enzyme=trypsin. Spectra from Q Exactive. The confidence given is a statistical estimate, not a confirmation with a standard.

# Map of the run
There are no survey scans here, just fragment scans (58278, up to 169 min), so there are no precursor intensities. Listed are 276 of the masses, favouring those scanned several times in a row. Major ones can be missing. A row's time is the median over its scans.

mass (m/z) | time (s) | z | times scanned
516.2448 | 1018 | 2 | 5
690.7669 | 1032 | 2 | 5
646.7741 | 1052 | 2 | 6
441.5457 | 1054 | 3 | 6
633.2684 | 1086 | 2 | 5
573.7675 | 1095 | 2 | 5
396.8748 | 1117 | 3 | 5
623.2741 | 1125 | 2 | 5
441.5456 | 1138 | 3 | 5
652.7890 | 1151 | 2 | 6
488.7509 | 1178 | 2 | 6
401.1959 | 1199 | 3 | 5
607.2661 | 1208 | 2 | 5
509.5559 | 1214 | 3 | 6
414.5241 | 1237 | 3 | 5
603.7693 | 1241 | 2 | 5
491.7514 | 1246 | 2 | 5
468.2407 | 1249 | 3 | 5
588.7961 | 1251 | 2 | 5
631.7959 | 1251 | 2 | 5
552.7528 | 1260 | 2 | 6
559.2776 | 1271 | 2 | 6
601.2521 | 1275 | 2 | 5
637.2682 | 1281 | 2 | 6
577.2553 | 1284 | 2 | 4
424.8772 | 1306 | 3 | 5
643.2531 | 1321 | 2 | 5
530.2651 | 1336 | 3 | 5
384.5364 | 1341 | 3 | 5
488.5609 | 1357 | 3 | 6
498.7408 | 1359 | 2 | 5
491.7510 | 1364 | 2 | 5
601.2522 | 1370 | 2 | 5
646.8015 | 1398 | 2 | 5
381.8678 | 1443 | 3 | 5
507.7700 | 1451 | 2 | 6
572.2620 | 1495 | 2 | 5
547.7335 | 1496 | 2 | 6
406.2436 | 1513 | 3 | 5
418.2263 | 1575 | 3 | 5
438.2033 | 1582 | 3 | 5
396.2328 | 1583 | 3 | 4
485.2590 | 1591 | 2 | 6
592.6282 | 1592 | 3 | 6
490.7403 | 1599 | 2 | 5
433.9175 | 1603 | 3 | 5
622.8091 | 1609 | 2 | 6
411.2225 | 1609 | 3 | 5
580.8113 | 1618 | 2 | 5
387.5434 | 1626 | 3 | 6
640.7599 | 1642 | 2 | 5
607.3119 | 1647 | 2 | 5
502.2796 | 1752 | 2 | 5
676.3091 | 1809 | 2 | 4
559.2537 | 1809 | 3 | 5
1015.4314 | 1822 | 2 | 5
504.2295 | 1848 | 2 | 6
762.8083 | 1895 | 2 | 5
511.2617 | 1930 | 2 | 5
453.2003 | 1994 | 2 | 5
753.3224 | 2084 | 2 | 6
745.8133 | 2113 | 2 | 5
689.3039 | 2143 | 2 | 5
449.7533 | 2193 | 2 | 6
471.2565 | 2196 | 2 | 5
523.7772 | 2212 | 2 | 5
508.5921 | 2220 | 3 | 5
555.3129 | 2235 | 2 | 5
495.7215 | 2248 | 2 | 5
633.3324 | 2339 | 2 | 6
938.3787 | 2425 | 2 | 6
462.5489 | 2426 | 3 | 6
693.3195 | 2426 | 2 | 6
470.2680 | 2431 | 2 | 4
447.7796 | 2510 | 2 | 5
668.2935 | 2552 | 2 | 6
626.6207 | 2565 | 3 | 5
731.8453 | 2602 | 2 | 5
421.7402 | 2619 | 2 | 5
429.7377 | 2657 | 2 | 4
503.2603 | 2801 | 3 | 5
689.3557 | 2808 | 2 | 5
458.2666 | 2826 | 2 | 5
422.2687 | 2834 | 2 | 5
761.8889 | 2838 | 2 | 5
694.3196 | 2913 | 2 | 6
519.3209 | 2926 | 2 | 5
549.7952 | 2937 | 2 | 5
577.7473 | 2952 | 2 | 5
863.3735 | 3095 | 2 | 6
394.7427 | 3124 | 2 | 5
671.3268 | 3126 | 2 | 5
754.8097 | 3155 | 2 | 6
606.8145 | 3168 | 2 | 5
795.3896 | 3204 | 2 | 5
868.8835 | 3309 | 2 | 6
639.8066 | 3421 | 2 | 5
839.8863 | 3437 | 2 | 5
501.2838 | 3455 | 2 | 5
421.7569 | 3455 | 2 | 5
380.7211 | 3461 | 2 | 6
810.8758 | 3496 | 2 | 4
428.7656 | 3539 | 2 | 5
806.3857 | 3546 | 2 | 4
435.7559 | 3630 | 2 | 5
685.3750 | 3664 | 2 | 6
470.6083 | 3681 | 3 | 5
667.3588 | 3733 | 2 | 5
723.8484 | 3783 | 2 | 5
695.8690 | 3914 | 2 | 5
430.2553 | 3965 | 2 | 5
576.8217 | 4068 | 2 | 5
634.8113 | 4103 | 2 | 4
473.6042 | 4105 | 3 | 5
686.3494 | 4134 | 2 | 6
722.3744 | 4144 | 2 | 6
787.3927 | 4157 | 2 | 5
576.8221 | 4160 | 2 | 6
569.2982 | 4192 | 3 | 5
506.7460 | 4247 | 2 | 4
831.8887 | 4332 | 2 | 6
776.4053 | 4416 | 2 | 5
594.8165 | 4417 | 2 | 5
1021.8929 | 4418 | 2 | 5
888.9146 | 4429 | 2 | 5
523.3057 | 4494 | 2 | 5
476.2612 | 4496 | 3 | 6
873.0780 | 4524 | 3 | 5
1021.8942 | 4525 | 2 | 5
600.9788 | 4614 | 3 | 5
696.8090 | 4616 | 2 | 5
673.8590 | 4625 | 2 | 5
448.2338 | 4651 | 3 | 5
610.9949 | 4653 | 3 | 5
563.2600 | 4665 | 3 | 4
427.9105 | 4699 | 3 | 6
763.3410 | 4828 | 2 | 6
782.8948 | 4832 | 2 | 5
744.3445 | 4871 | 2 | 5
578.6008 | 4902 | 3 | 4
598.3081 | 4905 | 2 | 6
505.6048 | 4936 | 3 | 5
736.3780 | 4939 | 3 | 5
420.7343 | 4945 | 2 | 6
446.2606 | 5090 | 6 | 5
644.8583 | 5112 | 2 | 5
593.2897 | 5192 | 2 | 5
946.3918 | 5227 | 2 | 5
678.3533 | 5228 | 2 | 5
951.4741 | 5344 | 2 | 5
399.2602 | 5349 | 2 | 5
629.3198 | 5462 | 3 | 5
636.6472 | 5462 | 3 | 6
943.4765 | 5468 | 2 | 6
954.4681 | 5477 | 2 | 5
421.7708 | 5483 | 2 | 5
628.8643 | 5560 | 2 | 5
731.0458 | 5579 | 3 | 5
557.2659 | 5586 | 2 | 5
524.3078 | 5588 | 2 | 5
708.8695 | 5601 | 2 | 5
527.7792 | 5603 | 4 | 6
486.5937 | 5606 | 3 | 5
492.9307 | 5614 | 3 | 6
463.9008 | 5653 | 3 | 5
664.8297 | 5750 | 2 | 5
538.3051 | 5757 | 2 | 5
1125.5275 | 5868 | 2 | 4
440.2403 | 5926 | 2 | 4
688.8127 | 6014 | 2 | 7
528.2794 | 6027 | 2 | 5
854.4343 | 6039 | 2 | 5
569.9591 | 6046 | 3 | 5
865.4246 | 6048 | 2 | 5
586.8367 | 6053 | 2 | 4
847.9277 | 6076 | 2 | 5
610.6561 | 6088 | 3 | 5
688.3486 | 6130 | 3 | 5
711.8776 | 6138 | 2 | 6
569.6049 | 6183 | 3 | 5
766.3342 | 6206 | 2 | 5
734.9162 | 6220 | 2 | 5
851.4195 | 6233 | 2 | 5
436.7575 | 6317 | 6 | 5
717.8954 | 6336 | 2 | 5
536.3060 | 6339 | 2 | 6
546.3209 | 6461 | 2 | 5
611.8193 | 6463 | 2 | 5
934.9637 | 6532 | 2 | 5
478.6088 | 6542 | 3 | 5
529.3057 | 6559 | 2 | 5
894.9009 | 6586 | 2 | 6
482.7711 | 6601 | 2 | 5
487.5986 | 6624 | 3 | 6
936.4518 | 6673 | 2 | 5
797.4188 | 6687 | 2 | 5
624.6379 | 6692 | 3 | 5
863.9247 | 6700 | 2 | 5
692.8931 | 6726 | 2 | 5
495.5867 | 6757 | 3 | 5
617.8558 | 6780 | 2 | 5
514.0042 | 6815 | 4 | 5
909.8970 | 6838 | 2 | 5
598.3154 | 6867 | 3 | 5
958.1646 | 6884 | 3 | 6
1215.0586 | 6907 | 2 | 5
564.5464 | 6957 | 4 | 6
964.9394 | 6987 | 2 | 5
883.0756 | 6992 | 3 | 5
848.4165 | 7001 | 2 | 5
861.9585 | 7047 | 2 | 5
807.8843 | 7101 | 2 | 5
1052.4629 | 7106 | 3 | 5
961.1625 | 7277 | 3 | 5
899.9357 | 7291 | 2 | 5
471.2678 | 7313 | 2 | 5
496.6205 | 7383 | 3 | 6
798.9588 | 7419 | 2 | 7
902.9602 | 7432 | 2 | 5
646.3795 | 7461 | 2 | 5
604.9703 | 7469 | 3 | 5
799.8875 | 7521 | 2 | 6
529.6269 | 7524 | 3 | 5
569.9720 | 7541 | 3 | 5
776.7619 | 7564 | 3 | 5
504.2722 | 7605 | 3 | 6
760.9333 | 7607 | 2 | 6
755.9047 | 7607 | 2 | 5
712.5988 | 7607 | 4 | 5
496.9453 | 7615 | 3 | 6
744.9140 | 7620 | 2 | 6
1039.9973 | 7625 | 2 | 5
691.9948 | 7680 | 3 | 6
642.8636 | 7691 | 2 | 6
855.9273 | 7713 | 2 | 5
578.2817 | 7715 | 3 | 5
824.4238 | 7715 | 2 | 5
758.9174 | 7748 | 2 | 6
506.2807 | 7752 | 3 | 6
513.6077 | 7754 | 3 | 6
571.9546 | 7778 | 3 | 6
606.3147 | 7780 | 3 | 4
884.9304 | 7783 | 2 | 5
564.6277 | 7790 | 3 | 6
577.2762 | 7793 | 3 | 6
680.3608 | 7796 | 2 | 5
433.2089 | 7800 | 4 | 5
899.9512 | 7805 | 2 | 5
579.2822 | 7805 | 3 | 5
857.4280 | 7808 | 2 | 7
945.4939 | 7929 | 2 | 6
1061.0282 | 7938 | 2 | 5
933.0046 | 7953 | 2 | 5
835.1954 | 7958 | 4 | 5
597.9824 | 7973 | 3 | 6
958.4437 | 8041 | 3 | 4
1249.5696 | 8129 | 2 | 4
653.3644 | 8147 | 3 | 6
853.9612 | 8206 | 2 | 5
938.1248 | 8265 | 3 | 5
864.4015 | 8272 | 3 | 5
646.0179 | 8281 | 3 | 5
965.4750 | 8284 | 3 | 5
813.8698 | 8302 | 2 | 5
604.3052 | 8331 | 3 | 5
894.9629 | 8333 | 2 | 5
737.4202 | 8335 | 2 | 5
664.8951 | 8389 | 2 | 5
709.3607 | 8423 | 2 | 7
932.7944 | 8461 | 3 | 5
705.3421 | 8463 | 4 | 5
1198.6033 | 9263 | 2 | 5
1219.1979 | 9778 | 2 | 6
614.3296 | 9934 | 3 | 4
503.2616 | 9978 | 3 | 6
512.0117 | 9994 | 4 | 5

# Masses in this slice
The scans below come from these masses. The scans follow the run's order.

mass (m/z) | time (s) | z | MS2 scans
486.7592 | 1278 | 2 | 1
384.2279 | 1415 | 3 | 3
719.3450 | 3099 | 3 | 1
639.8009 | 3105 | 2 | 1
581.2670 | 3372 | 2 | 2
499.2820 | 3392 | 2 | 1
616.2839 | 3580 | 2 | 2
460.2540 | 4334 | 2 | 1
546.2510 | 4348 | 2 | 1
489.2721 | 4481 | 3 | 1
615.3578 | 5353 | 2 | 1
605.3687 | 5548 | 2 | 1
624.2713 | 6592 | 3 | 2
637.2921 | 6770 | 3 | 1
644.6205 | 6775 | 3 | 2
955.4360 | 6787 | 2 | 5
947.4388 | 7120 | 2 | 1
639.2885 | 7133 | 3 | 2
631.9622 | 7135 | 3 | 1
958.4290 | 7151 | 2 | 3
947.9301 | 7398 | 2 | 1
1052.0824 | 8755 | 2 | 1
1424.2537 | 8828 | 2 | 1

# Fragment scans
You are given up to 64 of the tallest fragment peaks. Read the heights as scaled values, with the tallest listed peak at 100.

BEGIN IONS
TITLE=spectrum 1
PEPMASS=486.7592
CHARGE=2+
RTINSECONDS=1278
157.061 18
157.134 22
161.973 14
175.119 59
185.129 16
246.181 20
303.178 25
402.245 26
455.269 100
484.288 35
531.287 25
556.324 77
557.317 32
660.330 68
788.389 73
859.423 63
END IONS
Suggested sequence: LAQEEVQR (0.99)
Fragment assignments: a2 (157.134), y1 (175.119), b2 (185.129), y2 (303.178), y3 (402.245), y4 (531.287), y5 (660.330), y6 (788.389), y7 (859.423)

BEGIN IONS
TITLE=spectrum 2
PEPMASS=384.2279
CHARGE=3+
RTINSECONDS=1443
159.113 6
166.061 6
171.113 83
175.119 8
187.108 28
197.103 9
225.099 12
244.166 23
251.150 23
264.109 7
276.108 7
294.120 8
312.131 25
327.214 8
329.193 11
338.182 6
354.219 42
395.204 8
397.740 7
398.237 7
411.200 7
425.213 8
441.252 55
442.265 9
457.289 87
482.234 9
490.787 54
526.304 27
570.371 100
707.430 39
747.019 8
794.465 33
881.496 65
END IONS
Suggested sequence: VAVSSHLGRPK (0.99)
Fragment assignments: internal-VS-CO (159.113), b2 (171.113), internal-VS (187.108), internal-SH-CO (197.103), internal-SH (225.099), y2 (244.166), internal-HL (251.150), internal-SSH-H2O (294.120), internal-SSH (312.131), internal-LGR (327.214), internal-SHL (338.182), y6^2 (354.219), internal-SHLG (395.204), internal-VSSH (411.200), internal-SSHL (425.213), y8^2 (441.252), y4 (457.289), y9^2 (490.787), y10^2 (526.304), y5 (570.371), y6 (707.430), y7 (794.465), y8 (881.496)

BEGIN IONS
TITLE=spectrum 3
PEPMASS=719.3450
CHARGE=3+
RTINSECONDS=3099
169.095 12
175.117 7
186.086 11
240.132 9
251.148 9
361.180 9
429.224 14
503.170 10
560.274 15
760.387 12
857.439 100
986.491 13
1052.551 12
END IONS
Suggested sequence: TSNAPNTSASPAAEPSLAQGER (0.90)
Fragment assignments: internal-AP (169.095), y1 (175.117), internal-NA (186.086), internal-PAA (240.132), y3 (361.180), y8^2 (429.224), y5 (560.274), y7 (760.387), y8 (857.439), y9 (986.491)

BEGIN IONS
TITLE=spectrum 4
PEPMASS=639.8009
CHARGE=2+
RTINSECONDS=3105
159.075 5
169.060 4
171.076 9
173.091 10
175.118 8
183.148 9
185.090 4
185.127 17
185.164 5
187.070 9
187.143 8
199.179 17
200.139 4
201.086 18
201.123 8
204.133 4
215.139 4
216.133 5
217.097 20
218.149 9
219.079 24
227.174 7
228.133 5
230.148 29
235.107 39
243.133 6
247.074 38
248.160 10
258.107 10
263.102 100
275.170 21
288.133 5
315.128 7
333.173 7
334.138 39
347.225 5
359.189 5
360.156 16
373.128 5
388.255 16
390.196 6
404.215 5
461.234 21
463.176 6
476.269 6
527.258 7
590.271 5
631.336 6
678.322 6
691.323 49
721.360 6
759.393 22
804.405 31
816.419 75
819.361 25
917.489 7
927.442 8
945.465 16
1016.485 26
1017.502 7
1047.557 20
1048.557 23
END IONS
Suggested sequence: FDAEGGAENIGAK (0.99)
Fragment assignments: internal-DA-CO (159.075), internal-AE-CO (173.091), internal-DA (187.070), y2-H2O (200.139), internal-AE (201.086), y2-NH3 (201.123), y2 (218.149), internal-NI (228.133), a2 (235.107), internal-AEG (258.107), b2 (263.102), y3 (275.170), internal-AEN (315.128), b3 (334.138), y4 (388.255), b4 (463.176), y6 (631.336), y8 (759.393), y9 (816.419), y10-H2O (927.442), y10 (945.465), y11 (1016.485)

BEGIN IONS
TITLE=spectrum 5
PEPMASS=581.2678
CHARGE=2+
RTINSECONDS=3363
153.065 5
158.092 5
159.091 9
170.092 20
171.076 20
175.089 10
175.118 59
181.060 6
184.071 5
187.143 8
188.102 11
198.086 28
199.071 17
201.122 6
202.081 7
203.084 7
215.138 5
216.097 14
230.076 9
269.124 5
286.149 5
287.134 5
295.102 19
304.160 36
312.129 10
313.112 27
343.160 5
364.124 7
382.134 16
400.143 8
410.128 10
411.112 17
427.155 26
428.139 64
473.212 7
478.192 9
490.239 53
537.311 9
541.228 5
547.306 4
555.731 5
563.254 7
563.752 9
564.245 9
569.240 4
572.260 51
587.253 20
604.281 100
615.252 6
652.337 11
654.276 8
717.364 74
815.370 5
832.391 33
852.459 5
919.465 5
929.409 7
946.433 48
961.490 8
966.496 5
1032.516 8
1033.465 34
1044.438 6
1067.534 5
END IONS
Suggested sequence: QSNDLNWER (0.99)
Fragment assignments: y1-NH3 (158.092), imm(W) (159.091), y1 (175.118), internal-SN-H2O (184.071), a2 (188.102), b2-H2O (198.086), b2-NH3 (199.071), internal-SN (202.081), b2 (216.097), internal-ND (230.076), y2-H2O (286.149), y2-NH3 (287.134), y2 (304.160), b3-H2O (312.129), b3-NH3 (313.112), internal-NDL (343.160), b4-H2O (427.155), b4-NH3 (428.139), y3-NH3 (473.212), y3 (490.239), b5-NH3 (541.228), precursor-H2O^2 (572.260), y4-NH3 (587.253), y4 (604.281), b6-H2O (654.276), y5 (717.364), y6-NH3 (815.370), y6 (832.391), y7-NH3 (929.409), y7 (946.433), y8 (1033.465)

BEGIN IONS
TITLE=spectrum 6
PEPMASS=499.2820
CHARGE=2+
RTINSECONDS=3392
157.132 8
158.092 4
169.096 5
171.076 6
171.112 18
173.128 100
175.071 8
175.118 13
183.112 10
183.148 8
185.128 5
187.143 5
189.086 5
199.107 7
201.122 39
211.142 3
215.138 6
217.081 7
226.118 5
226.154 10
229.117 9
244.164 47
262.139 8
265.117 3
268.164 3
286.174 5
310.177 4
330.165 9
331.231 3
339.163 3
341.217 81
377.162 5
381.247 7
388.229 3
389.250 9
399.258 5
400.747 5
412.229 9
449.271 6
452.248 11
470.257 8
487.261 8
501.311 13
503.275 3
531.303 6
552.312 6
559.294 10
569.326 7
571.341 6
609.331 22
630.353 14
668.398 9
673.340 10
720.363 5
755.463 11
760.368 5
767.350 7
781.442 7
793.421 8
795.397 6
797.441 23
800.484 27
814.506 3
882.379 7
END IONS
Suggested sequence: SIEVVEPPK (0.95)
Fragment assignments: a2 (173.128), b2-H2O (183.112), b2 (201.122), y2-H2O (226.154), internal-EV (229.117), y2 (244.164), b3 (330.165), y3 (341.217), y4-H2O (452.248), y4 (470.257), y5 (569.326), y6 (668.398), y7 (797.441)

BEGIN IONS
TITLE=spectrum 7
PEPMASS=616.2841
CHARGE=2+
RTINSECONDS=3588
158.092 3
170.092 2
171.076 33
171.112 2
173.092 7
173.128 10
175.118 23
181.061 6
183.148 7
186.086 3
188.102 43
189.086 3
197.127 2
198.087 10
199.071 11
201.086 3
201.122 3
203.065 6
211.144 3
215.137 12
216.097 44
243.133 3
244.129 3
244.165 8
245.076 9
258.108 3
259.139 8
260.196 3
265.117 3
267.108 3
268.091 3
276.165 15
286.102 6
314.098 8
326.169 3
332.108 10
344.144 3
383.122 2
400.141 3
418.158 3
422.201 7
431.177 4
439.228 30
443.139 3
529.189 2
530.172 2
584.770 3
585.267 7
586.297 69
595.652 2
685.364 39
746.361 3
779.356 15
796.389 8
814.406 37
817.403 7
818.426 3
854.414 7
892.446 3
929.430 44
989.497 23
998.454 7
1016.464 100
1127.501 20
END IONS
Suggested sequence: NTSDEVFYTR (0.99)
Fragment assignments: y1-NH3 (158.092), internal-TS-H2O (171.076), y1 (175.118), a2 (188.102), internal-TS (189.086), b2-H2O (198.087), b2-NH3 (199.071), internal-SD (203.065), b2 (216.097), internal-DE (245.076), y2-NH3 (259.139), internal-YT (265.117), y2 (276.165), b3-NH3 (286.102), internal-SDE-H2O (314.098), internal-SDE (332.108), internal-DEV (344.144), b4-H2O (400.141), b4 (418.158), y3-NH3 (422.201), internal-SDEV (431.177), y3 (439.228), b5-H2O (529.189), b5-NH3 (530.172), y4 (586.297), y5 (685.364), y6-H2O (796.389), y6 (814.406), y7 (929.430), y8-H2O (998.454), y8 (1016.464)

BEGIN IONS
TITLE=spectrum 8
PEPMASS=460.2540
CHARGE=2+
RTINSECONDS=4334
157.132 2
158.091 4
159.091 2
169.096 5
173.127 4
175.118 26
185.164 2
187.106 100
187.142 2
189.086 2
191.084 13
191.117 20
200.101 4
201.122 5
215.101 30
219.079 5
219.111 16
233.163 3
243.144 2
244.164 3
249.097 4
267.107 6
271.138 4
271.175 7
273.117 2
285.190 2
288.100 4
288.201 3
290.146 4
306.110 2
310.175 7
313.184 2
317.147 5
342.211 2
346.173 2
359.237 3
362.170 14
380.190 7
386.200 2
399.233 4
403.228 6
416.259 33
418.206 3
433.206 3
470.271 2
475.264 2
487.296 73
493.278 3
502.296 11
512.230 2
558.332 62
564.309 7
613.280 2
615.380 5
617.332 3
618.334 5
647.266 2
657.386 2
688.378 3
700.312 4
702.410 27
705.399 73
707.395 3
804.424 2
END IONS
Suggested sequence: DVFAAGAIR (0.99)
Fragment assignments: y1-NH3 (158.091), y1 (175.118), a2 (187.106), internal-FA-CO (191.117), internal-AAG (200.101), b2 (215.101), internal-FA (219.111), internal-AAGA (271.138), y2-NH3 (271.175), y2 (288.201), internal-FAA (290.146), internal-AGAI (313.184), y3-NH3 (342.211), y3 (359.237), b3 (362.170), y4-NH3 (399.233), y4 (416.259), b4 (433.206), y5-NH3 (470.271), y5 (487.296), y6 (558.332), y7-NH3 (688.378), y7 (705.399)

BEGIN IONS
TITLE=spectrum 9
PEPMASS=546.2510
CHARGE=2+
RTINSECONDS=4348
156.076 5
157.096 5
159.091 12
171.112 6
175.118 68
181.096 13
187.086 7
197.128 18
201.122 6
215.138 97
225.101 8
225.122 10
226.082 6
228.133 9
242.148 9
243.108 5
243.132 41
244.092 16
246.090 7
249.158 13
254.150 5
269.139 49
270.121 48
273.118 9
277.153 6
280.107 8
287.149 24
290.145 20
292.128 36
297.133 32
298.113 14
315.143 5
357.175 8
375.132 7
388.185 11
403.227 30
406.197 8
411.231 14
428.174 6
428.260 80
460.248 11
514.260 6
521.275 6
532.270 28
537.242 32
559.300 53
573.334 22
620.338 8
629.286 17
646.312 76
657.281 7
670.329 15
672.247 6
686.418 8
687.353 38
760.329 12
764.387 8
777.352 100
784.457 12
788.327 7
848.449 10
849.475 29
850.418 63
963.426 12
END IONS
Suggested sequence: QWMNEIDR (0.99)
Fragment assignments: imm(W) (159.091), y1 (175.118), y2-NH3 (273.118), a2 (287.149), y2 (290.145), b2-H2O (297.133), b2 (315.143), internal-NEI (357.175), internal-MNE (375.132), y3 (403.227), b3-H2O (428.174), y4-H2O (514.260), y4 (532.270), precursor-H2O^2 (537.242), y5-NH3 (629.286), y5 (646.312), b5-NH3 (672.247), y6-NH3 (760.329), y6 (777.352), y7 (963.426)

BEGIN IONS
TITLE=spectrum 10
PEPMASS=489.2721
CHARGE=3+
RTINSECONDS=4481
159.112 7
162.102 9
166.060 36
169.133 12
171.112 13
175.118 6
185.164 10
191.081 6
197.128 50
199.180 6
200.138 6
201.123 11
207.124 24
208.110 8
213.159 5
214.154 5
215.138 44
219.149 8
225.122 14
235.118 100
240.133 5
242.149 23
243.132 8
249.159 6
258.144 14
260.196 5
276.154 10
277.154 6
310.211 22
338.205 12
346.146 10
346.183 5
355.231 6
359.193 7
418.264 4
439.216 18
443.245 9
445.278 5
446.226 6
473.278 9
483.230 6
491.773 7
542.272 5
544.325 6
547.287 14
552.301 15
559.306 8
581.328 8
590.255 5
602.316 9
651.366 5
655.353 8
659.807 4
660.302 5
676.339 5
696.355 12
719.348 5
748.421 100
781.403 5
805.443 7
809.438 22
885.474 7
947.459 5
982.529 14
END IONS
Suggested sequence: ELLQPHPVLYEK (0.99)
Fragment assignments: a2 (215.138), b2-H2O (225.122), b2 (243.132), y2-H2O (258.144), y2 (276.154), internal-PVL (310.211), b3-H2O (338.205), internal-LLQ (355.231), y3 (439.216), y7^2 (443.245), y8^2 (491.773), internal-PHPVL (544.325), y9-NH3^2 (547.287), y4 (552.301), b5 (581.328), internal-PVLYE (602.316), y5 (651.366), y6 (748.421), y7 (885.474), y8 (982.529)

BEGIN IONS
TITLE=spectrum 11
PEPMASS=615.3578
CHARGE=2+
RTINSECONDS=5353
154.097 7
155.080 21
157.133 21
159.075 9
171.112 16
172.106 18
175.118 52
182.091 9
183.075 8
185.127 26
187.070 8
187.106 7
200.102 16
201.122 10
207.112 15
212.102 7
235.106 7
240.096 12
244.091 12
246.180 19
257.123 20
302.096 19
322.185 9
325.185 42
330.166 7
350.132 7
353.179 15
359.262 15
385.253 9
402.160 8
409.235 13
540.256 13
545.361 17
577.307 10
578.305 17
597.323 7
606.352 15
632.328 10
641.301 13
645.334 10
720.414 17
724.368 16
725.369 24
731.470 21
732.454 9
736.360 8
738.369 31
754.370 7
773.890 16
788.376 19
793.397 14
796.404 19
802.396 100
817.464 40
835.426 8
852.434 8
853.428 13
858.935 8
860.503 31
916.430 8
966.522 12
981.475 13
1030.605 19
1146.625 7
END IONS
Suggested sequence: QAGIESVSVLVK (0.99)
Fragment assignments: a2 (172.106), b2-H2O (182.091), b2-NH3 (183.075), b2 (200.102), b3-NH3 (240.096), y2 (246.180), b3 (257.123), internal-IES (330.166), b4-NH3 (353.179), y3 (359.262), y5 (545.361), precursor-H2O^2 (606.352), b8-H2O (754.370), b9-H2O (853.428), y8 (860.503), b10-H2O (966.522), y10 (1030.605)

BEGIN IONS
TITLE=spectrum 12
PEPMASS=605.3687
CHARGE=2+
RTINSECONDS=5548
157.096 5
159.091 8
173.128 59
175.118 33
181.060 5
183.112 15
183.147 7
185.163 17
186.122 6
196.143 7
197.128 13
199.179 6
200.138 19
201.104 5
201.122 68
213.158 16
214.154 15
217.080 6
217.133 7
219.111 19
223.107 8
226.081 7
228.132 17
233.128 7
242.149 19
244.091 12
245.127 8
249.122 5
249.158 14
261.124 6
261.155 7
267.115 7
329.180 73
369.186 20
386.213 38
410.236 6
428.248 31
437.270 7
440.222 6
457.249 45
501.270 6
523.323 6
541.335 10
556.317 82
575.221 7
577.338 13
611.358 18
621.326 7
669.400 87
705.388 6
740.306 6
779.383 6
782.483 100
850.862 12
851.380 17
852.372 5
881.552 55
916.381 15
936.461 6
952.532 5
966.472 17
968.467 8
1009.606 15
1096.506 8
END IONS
Suggested sequence: TVGALINVLGPR (0.25)
Fragment assignments: a2 (173.128), y1 (175.118), b2-H2O (183.112), b2 (201.122), internal-VGA (228.132), internal-GAL (242.149), b4 (329.180), y5 (541.335), b7 (669.400), b9 (881.552), y10 (1009.606)

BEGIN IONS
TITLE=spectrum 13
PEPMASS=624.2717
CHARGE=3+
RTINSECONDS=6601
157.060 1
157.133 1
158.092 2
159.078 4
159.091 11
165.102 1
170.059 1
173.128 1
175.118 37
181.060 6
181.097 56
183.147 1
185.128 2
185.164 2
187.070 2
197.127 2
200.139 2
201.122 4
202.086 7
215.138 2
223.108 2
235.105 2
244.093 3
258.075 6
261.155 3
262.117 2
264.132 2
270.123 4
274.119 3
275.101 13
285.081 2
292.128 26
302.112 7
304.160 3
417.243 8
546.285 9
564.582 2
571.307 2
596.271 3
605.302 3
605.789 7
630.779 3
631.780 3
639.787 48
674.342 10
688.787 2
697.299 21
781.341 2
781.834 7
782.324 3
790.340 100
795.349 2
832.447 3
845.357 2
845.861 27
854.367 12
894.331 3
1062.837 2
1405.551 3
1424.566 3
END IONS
Suggested sequence: unidentified

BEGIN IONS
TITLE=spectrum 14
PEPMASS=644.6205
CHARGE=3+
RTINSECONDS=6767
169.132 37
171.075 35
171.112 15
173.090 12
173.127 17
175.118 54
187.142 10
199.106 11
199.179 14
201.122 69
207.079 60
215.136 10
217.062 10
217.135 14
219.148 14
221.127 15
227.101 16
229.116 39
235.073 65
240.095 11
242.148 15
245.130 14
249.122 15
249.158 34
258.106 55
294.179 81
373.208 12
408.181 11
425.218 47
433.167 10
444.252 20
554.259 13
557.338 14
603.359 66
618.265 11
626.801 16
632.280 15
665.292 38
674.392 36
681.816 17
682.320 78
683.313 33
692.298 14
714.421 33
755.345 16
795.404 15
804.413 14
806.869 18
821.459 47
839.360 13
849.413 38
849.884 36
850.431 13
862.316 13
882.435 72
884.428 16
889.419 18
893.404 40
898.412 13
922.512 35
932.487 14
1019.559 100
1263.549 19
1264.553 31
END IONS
Suggested sequence: not identified

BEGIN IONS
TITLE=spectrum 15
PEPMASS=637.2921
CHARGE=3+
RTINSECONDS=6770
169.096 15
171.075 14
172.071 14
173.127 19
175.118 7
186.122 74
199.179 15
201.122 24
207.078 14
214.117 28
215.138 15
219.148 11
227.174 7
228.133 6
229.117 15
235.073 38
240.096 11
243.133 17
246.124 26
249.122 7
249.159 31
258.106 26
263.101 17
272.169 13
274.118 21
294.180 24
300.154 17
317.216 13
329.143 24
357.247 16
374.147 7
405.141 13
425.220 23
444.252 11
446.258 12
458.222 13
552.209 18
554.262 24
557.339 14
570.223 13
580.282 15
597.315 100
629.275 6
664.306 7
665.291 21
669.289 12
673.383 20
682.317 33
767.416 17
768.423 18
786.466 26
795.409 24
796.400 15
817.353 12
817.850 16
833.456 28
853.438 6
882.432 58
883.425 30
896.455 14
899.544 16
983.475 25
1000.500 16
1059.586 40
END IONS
Suggested sequence: M[Oxidation]SSTFVGNSTSIQEMFK (0.99)
Fragment assignments: b2-CH4SO (171.075), a2 (207.078), b2 (235.073), b3-CH4SO (258.106), y2 (294.180), b4-H2O (405.141), y3 (425.220), internal-SIQE (458.222), b5-H2O (552.209), y4 (554.262), b5 (570.223), y5-H2O (664.306), y5-NH3 (665.291), b6 (669.289), y5 (682.317), y6 (795.409), y7 (882.432), y8 (983.475)

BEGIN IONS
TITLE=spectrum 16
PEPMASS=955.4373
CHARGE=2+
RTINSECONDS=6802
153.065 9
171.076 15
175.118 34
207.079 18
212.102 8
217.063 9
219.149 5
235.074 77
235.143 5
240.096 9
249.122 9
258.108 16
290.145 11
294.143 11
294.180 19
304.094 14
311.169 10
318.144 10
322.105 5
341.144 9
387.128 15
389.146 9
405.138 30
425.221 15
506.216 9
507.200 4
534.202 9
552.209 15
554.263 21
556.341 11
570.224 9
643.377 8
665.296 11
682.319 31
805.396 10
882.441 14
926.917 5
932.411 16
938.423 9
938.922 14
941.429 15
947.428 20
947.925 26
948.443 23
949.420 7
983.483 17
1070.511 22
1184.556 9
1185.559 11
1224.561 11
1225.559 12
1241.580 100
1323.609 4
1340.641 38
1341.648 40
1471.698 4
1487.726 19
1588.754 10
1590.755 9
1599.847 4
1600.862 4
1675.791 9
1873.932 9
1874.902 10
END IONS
The same neutral mass as scan 15, at another charge. The peaks in common include scan 15's b2, b5, y2, y3, y4, y5, y7 and y8.
Suggested sequence: M[Oxidation]SSTFVGNSTSIQEMFK (0.99)
Fragment assignments: b2-CH4SO (171.076), a2 (207.079), b2-H2O (217.063), b2 (235.074), internal-TF (249.122), b3-CH4SO (258.108), y2 (294.180), b3-H2O (304.094), b3 (322.105), internal-QEM (389.146), b4-H2O (405.138), y3 (425.221), b5-H2O (552.209), y4 (554.263), b5 (570.224), y5-NH3 (665.296), y5 (682.319), y7 (882.441), y8 (983.483), y9 (1070.511), y10 (1184.556), y10+i (1185.559), y11-NH3 (1224.561), y11-NH3+i (1225.559), y11 (1241.580), y12-NH3 (1323.609), y12 (1340.641), y12+i (1341.648), y13 (1487.726), y14 (1588.754), y15 (1675.791)

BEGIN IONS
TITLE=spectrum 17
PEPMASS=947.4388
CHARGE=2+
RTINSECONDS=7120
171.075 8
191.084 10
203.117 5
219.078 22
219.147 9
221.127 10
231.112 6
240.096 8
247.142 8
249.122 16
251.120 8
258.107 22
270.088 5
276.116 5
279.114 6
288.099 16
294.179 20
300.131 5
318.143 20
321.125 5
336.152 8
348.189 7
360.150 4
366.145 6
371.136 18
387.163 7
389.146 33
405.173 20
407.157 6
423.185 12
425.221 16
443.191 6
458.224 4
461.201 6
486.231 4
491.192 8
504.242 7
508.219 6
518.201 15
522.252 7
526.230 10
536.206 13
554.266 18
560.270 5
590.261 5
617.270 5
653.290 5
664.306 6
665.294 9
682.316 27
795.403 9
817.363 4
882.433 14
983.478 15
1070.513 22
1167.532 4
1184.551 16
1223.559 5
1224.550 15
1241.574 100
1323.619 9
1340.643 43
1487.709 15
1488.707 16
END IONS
Against scan 15, this peptide measures about 15.99 Da lighter. Shared peaks include that scan's y2, y3, y4, y5, y6, y7 and y8. Shifted by that mass: that scan's b2 to 219.078, b6 to 653.290.
Suggested sequence: MSSTFVGNSTSIQEMFK (0.99)
Fragment assignments: a2 (191.084), b2 (219.078), internal-FV-CO (219.147), internal-TF-CO (221.127), internal-TF-H2O (231.112), internal-QE-H2O (240.096), internal-FV (247.142), internal-TF (249.122), internal-MF-CO (251.120), internal-QE (258.107), internal-SST (276.116), internal-MF (279.114), b3-H2O (288.099), y2 (294.179), internal-STF-H2O (318.143), internal-STF (336.152), internal-TFV (348.189), internal-GNST (360.150), b4-H2O (389.146), b4 (407.157), internal-SSTF (423.185), y3 (425.221), internal-SIQE (458.224), y4 (554.266), b6 (653.290), y5-H2O (664.306), y5-NH3 (665.294), y5 (682.316), y6 (795.403), y7 (882.433), y8 (983.478), y9 (1070.513), y10-NH3 (1167.532), y10 (1184.551), y11-H2O (1223.559), y11-NH3 (1224.550), y11 (1241.574), y12-NH3 (1323.619), y12 (1340.643), y13 (1487.709), y13+i (1488.707)

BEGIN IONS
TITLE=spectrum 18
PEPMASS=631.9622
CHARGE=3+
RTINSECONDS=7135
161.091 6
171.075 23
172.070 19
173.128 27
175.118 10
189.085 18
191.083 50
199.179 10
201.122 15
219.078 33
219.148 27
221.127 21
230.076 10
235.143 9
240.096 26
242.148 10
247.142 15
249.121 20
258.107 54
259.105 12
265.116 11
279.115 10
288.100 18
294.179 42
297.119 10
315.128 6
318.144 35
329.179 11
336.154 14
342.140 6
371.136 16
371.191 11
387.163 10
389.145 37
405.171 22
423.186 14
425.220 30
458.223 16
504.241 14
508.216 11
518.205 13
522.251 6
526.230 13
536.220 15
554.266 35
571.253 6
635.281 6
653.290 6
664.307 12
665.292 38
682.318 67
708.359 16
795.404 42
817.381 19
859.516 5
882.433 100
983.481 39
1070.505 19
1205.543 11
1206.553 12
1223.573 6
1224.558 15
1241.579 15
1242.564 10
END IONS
Same neutral mass as scan 17, at another charge and at about the same time. The peaks in common include that scan's y3, y4, y5, y6, y7, y8, y9 and y11.
Suggested sequence: MSSTFVGNSTSIQEMFK (0.99)
Fragment assignments: internal-ST-CO (161.091), internal-ST-H2O (171.075), internal-GN (172.070), internal-SI-CO (173.128), internal-ST (189.085), a2 (191.083), internal-SI (201.122), b2 (219.078), internal-FV-CO (219.148), internal-TF-CO (221.127), internal-QE-H2O (240.096), internal-IQ (242.148), internal-FV (247.142), internal-TF (249.121), internal-QE (258.107), internal-MF (279.115), b3-H2O (288.100), y2 (294.179), internal-STF-H2O (318.144), internal-SIQ (329.179), internal-STF (336.154), internal-IQE (371.191), b4-H2O (389.145), internal-SSTF (423.186), y3 (425.220), internal-SIQE (458.223), b5-H2O (536.220), y4 (554.266), b6-H2O (635.281), b6 (653.290), y5-H2O (664.307), y5-NH3 (665.292), y5 (682.318), y6 (795.404), y7 (882.433), y8 (983.481), y9 (1070.505), y11-H2O (1223.573), y11-NH3 (1224.558), y11 (1241.579)

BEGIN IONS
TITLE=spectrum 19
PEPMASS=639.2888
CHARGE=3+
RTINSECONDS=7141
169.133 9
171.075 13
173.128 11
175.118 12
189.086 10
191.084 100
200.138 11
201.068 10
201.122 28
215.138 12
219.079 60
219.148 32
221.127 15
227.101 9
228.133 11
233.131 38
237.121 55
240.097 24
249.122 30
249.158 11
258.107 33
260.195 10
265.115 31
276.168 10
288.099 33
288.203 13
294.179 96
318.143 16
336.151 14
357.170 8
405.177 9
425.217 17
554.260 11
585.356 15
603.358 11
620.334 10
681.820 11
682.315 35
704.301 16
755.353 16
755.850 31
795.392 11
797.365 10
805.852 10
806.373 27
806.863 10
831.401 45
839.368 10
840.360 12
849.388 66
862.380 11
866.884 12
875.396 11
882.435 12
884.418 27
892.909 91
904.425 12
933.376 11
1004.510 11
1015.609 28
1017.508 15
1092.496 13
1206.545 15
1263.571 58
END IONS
Suggested sequence: no reliable match

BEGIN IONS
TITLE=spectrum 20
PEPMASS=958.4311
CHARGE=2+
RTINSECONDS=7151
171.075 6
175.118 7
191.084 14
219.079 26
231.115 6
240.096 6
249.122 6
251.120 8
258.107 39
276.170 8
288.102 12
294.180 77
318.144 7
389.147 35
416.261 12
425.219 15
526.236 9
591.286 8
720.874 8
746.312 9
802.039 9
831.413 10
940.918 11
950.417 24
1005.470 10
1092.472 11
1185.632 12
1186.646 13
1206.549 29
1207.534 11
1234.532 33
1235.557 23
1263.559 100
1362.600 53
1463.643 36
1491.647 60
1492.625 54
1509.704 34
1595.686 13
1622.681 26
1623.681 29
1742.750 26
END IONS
Suggested sequence: unknown

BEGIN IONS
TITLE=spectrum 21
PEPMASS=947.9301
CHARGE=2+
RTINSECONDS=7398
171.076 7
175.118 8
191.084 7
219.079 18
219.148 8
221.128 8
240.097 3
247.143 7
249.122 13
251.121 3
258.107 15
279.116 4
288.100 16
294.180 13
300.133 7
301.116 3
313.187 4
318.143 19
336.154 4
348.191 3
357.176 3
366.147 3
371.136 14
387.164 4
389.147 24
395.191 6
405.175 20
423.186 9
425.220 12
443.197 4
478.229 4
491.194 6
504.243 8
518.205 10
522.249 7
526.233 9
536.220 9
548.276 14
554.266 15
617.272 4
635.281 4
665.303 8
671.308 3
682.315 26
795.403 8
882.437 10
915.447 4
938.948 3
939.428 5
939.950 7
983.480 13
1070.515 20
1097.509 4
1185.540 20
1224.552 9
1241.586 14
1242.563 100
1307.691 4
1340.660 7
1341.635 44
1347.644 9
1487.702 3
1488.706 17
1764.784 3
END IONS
Against scan 18, this peptide measures about 0.98 Da heavier. The peaks in common include that scan's y2, y3, y4, y5, y6, y7, y8 and y9. Moved by the same mass: scan 18's y11 to 1242.563.
Suggested sequence: MSSTFVGN[Deamidated]STSIQEMFK (0.99)
Fragment assignments: a2 (191.084), b2 (219.079), internal-FV-CO (219.148), internal-TF-CO (221.128), internal-QE-H2O (240.097), internal-FV (247.143), internal-TF (249.122), internal-MF-CO (251.121), internal-QE (258.107), internal-MF (279.116), b3-H2O (288.100), y2 (294.180), internal-STF-H2O (318.143), internal-STF (336.154), internal-TFV (348.191), b4-H2O (389.147), internal-SSTF (423.186), y3 (425.220), b5-H2O (536.220), y4 (554.266), b6-H2O (635.281), y5 (682.315), y6 (795.403), y7 (882.437), y8 (983.480), y9 (1070.515), y10 (1185.540), y11-H2O (1224.552), y11 (1242.563), y12 (1341.635), y13 (1488.706)

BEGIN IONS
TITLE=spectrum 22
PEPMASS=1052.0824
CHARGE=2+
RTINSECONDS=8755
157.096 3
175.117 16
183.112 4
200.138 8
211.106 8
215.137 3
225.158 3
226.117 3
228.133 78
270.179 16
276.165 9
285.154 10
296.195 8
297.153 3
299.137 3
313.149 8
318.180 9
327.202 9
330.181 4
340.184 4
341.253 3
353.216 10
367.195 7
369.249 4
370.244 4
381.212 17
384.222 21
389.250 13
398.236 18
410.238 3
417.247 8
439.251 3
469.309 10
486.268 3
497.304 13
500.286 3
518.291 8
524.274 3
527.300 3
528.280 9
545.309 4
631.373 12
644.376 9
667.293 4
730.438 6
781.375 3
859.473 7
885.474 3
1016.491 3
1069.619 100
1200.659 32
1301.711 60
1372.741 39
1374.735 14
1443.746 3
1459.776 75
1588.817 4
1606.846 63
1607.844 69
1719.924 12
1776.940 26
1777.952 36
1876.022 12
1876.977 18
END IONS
Suggested sequence: VQVGLFSATMPIEVLEITR (0.99)
Fragment assignments: internal-VG (157.096), y1 (175.117), a2 (200.138), b2-NH3 (211.106), internal-IT (215.137), b2 (228.133), internal-VGL (270.179), y2 (276.165), internal-QVG (285.154), internal-GLF (318.180), b3 (327.202), internal-PIE (340.184), b4-NH3 (367.195), b4 (384.222), y3 (389.250), internal-QVGL (398.236), internal-VGLF (417.247), internal-PIEV (439.251), a5 (469.309), b5 (497.304), y4-H2O (500.286), y4 (518.291), y5 (631.373), b6 (644.376), y6 (730.438), y7 (859.473), b9-H2O (885.474), y9 (1069.619), y10 (1200.659), y11 (1301.711), y12 (1372.741), y13 (1459.776), y14-H2O (1588.817), y14 (1606.846), y14+i (1607.844), y15 (1719.924), y16 (1776.940), y16+i (1777.952), y17 (1876.022)

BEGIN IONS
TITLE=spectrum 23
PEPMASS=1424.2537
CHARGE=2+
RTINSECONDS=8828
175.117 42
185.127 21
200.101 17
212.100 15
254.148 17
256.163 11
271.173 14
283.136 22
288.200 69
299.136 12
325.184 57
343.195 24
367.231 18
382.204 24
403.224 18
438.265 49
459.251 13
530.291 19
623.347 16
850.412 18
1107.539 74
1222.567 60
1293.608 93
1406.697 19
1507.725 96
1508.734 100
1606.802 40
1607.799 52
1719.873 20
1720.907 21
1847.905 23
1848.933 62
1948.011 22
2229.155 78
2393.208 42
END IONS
Suggested sequence: ALASIYPNAVQLVTLADSGITSMQDLR (0.99)
Fragment assignments: y1 (175.117), b2 (185.127), internal-PN (212.100), b3 (256.163), y2-NH3 (271.173), internal-PNA (283.136), y2 (288.200), b4-H2O (325.184), b4 (343.195), internal-PNAV (382.204), y3 (403.224), b5-H2O (438.265), internal-PNAVQL (623.347), y7 (850.412), y10 (1107.539), y11 (1222.567), y12 (1293.608), y13 (1406.697), y14 (1507.725), y14+i (1508.734), y15 (1606.802), y15+i (1607.799), y16 (1719.873), y17 (1847.905), y21 (2229.155)

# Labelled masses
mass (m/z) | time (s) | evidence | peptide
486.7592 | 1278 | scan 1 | LAQEEVQR
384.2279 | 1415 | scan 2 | VAVSSHLGRPK
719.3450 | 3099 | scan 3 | TSNAPNTSASPAAEPSLAQGER
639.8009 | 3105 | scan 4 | FDAEGGAENIGAK
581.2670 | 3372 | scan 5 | QSNDLNWER
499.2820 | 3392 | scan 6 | SIEVVEPPK
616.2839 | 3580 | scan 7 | NTSDEVFYTR
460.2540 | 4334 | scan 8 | DVFAAGAIR
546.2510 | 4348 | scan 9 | QWMNEIDR
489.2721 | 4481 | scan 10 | ELLQPHPVLYEK
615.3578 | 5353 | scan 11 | QAGIESVSVLVK
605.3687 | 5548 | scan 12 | TVGALINVLGPR (only a guess)
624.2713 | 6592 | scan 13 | unknown
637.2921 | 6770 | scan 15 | M[Oxidation]SSTFVGNSTSIQEMFK
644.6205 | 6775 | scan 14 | unknown
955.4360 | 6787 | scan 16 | M[Oxidation]SSTFVGNSTSIQEMFK
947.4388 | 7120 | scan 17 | MSSTFVGNSTSIQEMFK
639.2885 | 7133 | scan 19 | unknown
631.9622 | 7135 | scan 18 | MSSTFVGNSTSIQEMFK
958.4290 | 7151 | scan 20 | unknown
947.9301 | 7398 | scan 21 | MSSTFVGN[Deamidated]STSIQEMFK
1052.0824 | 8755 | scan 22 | VQVGLFSATMPIEVLEITR
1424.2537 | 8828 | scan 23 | ALASIYPNAVQLVTLADSGITSMQDLR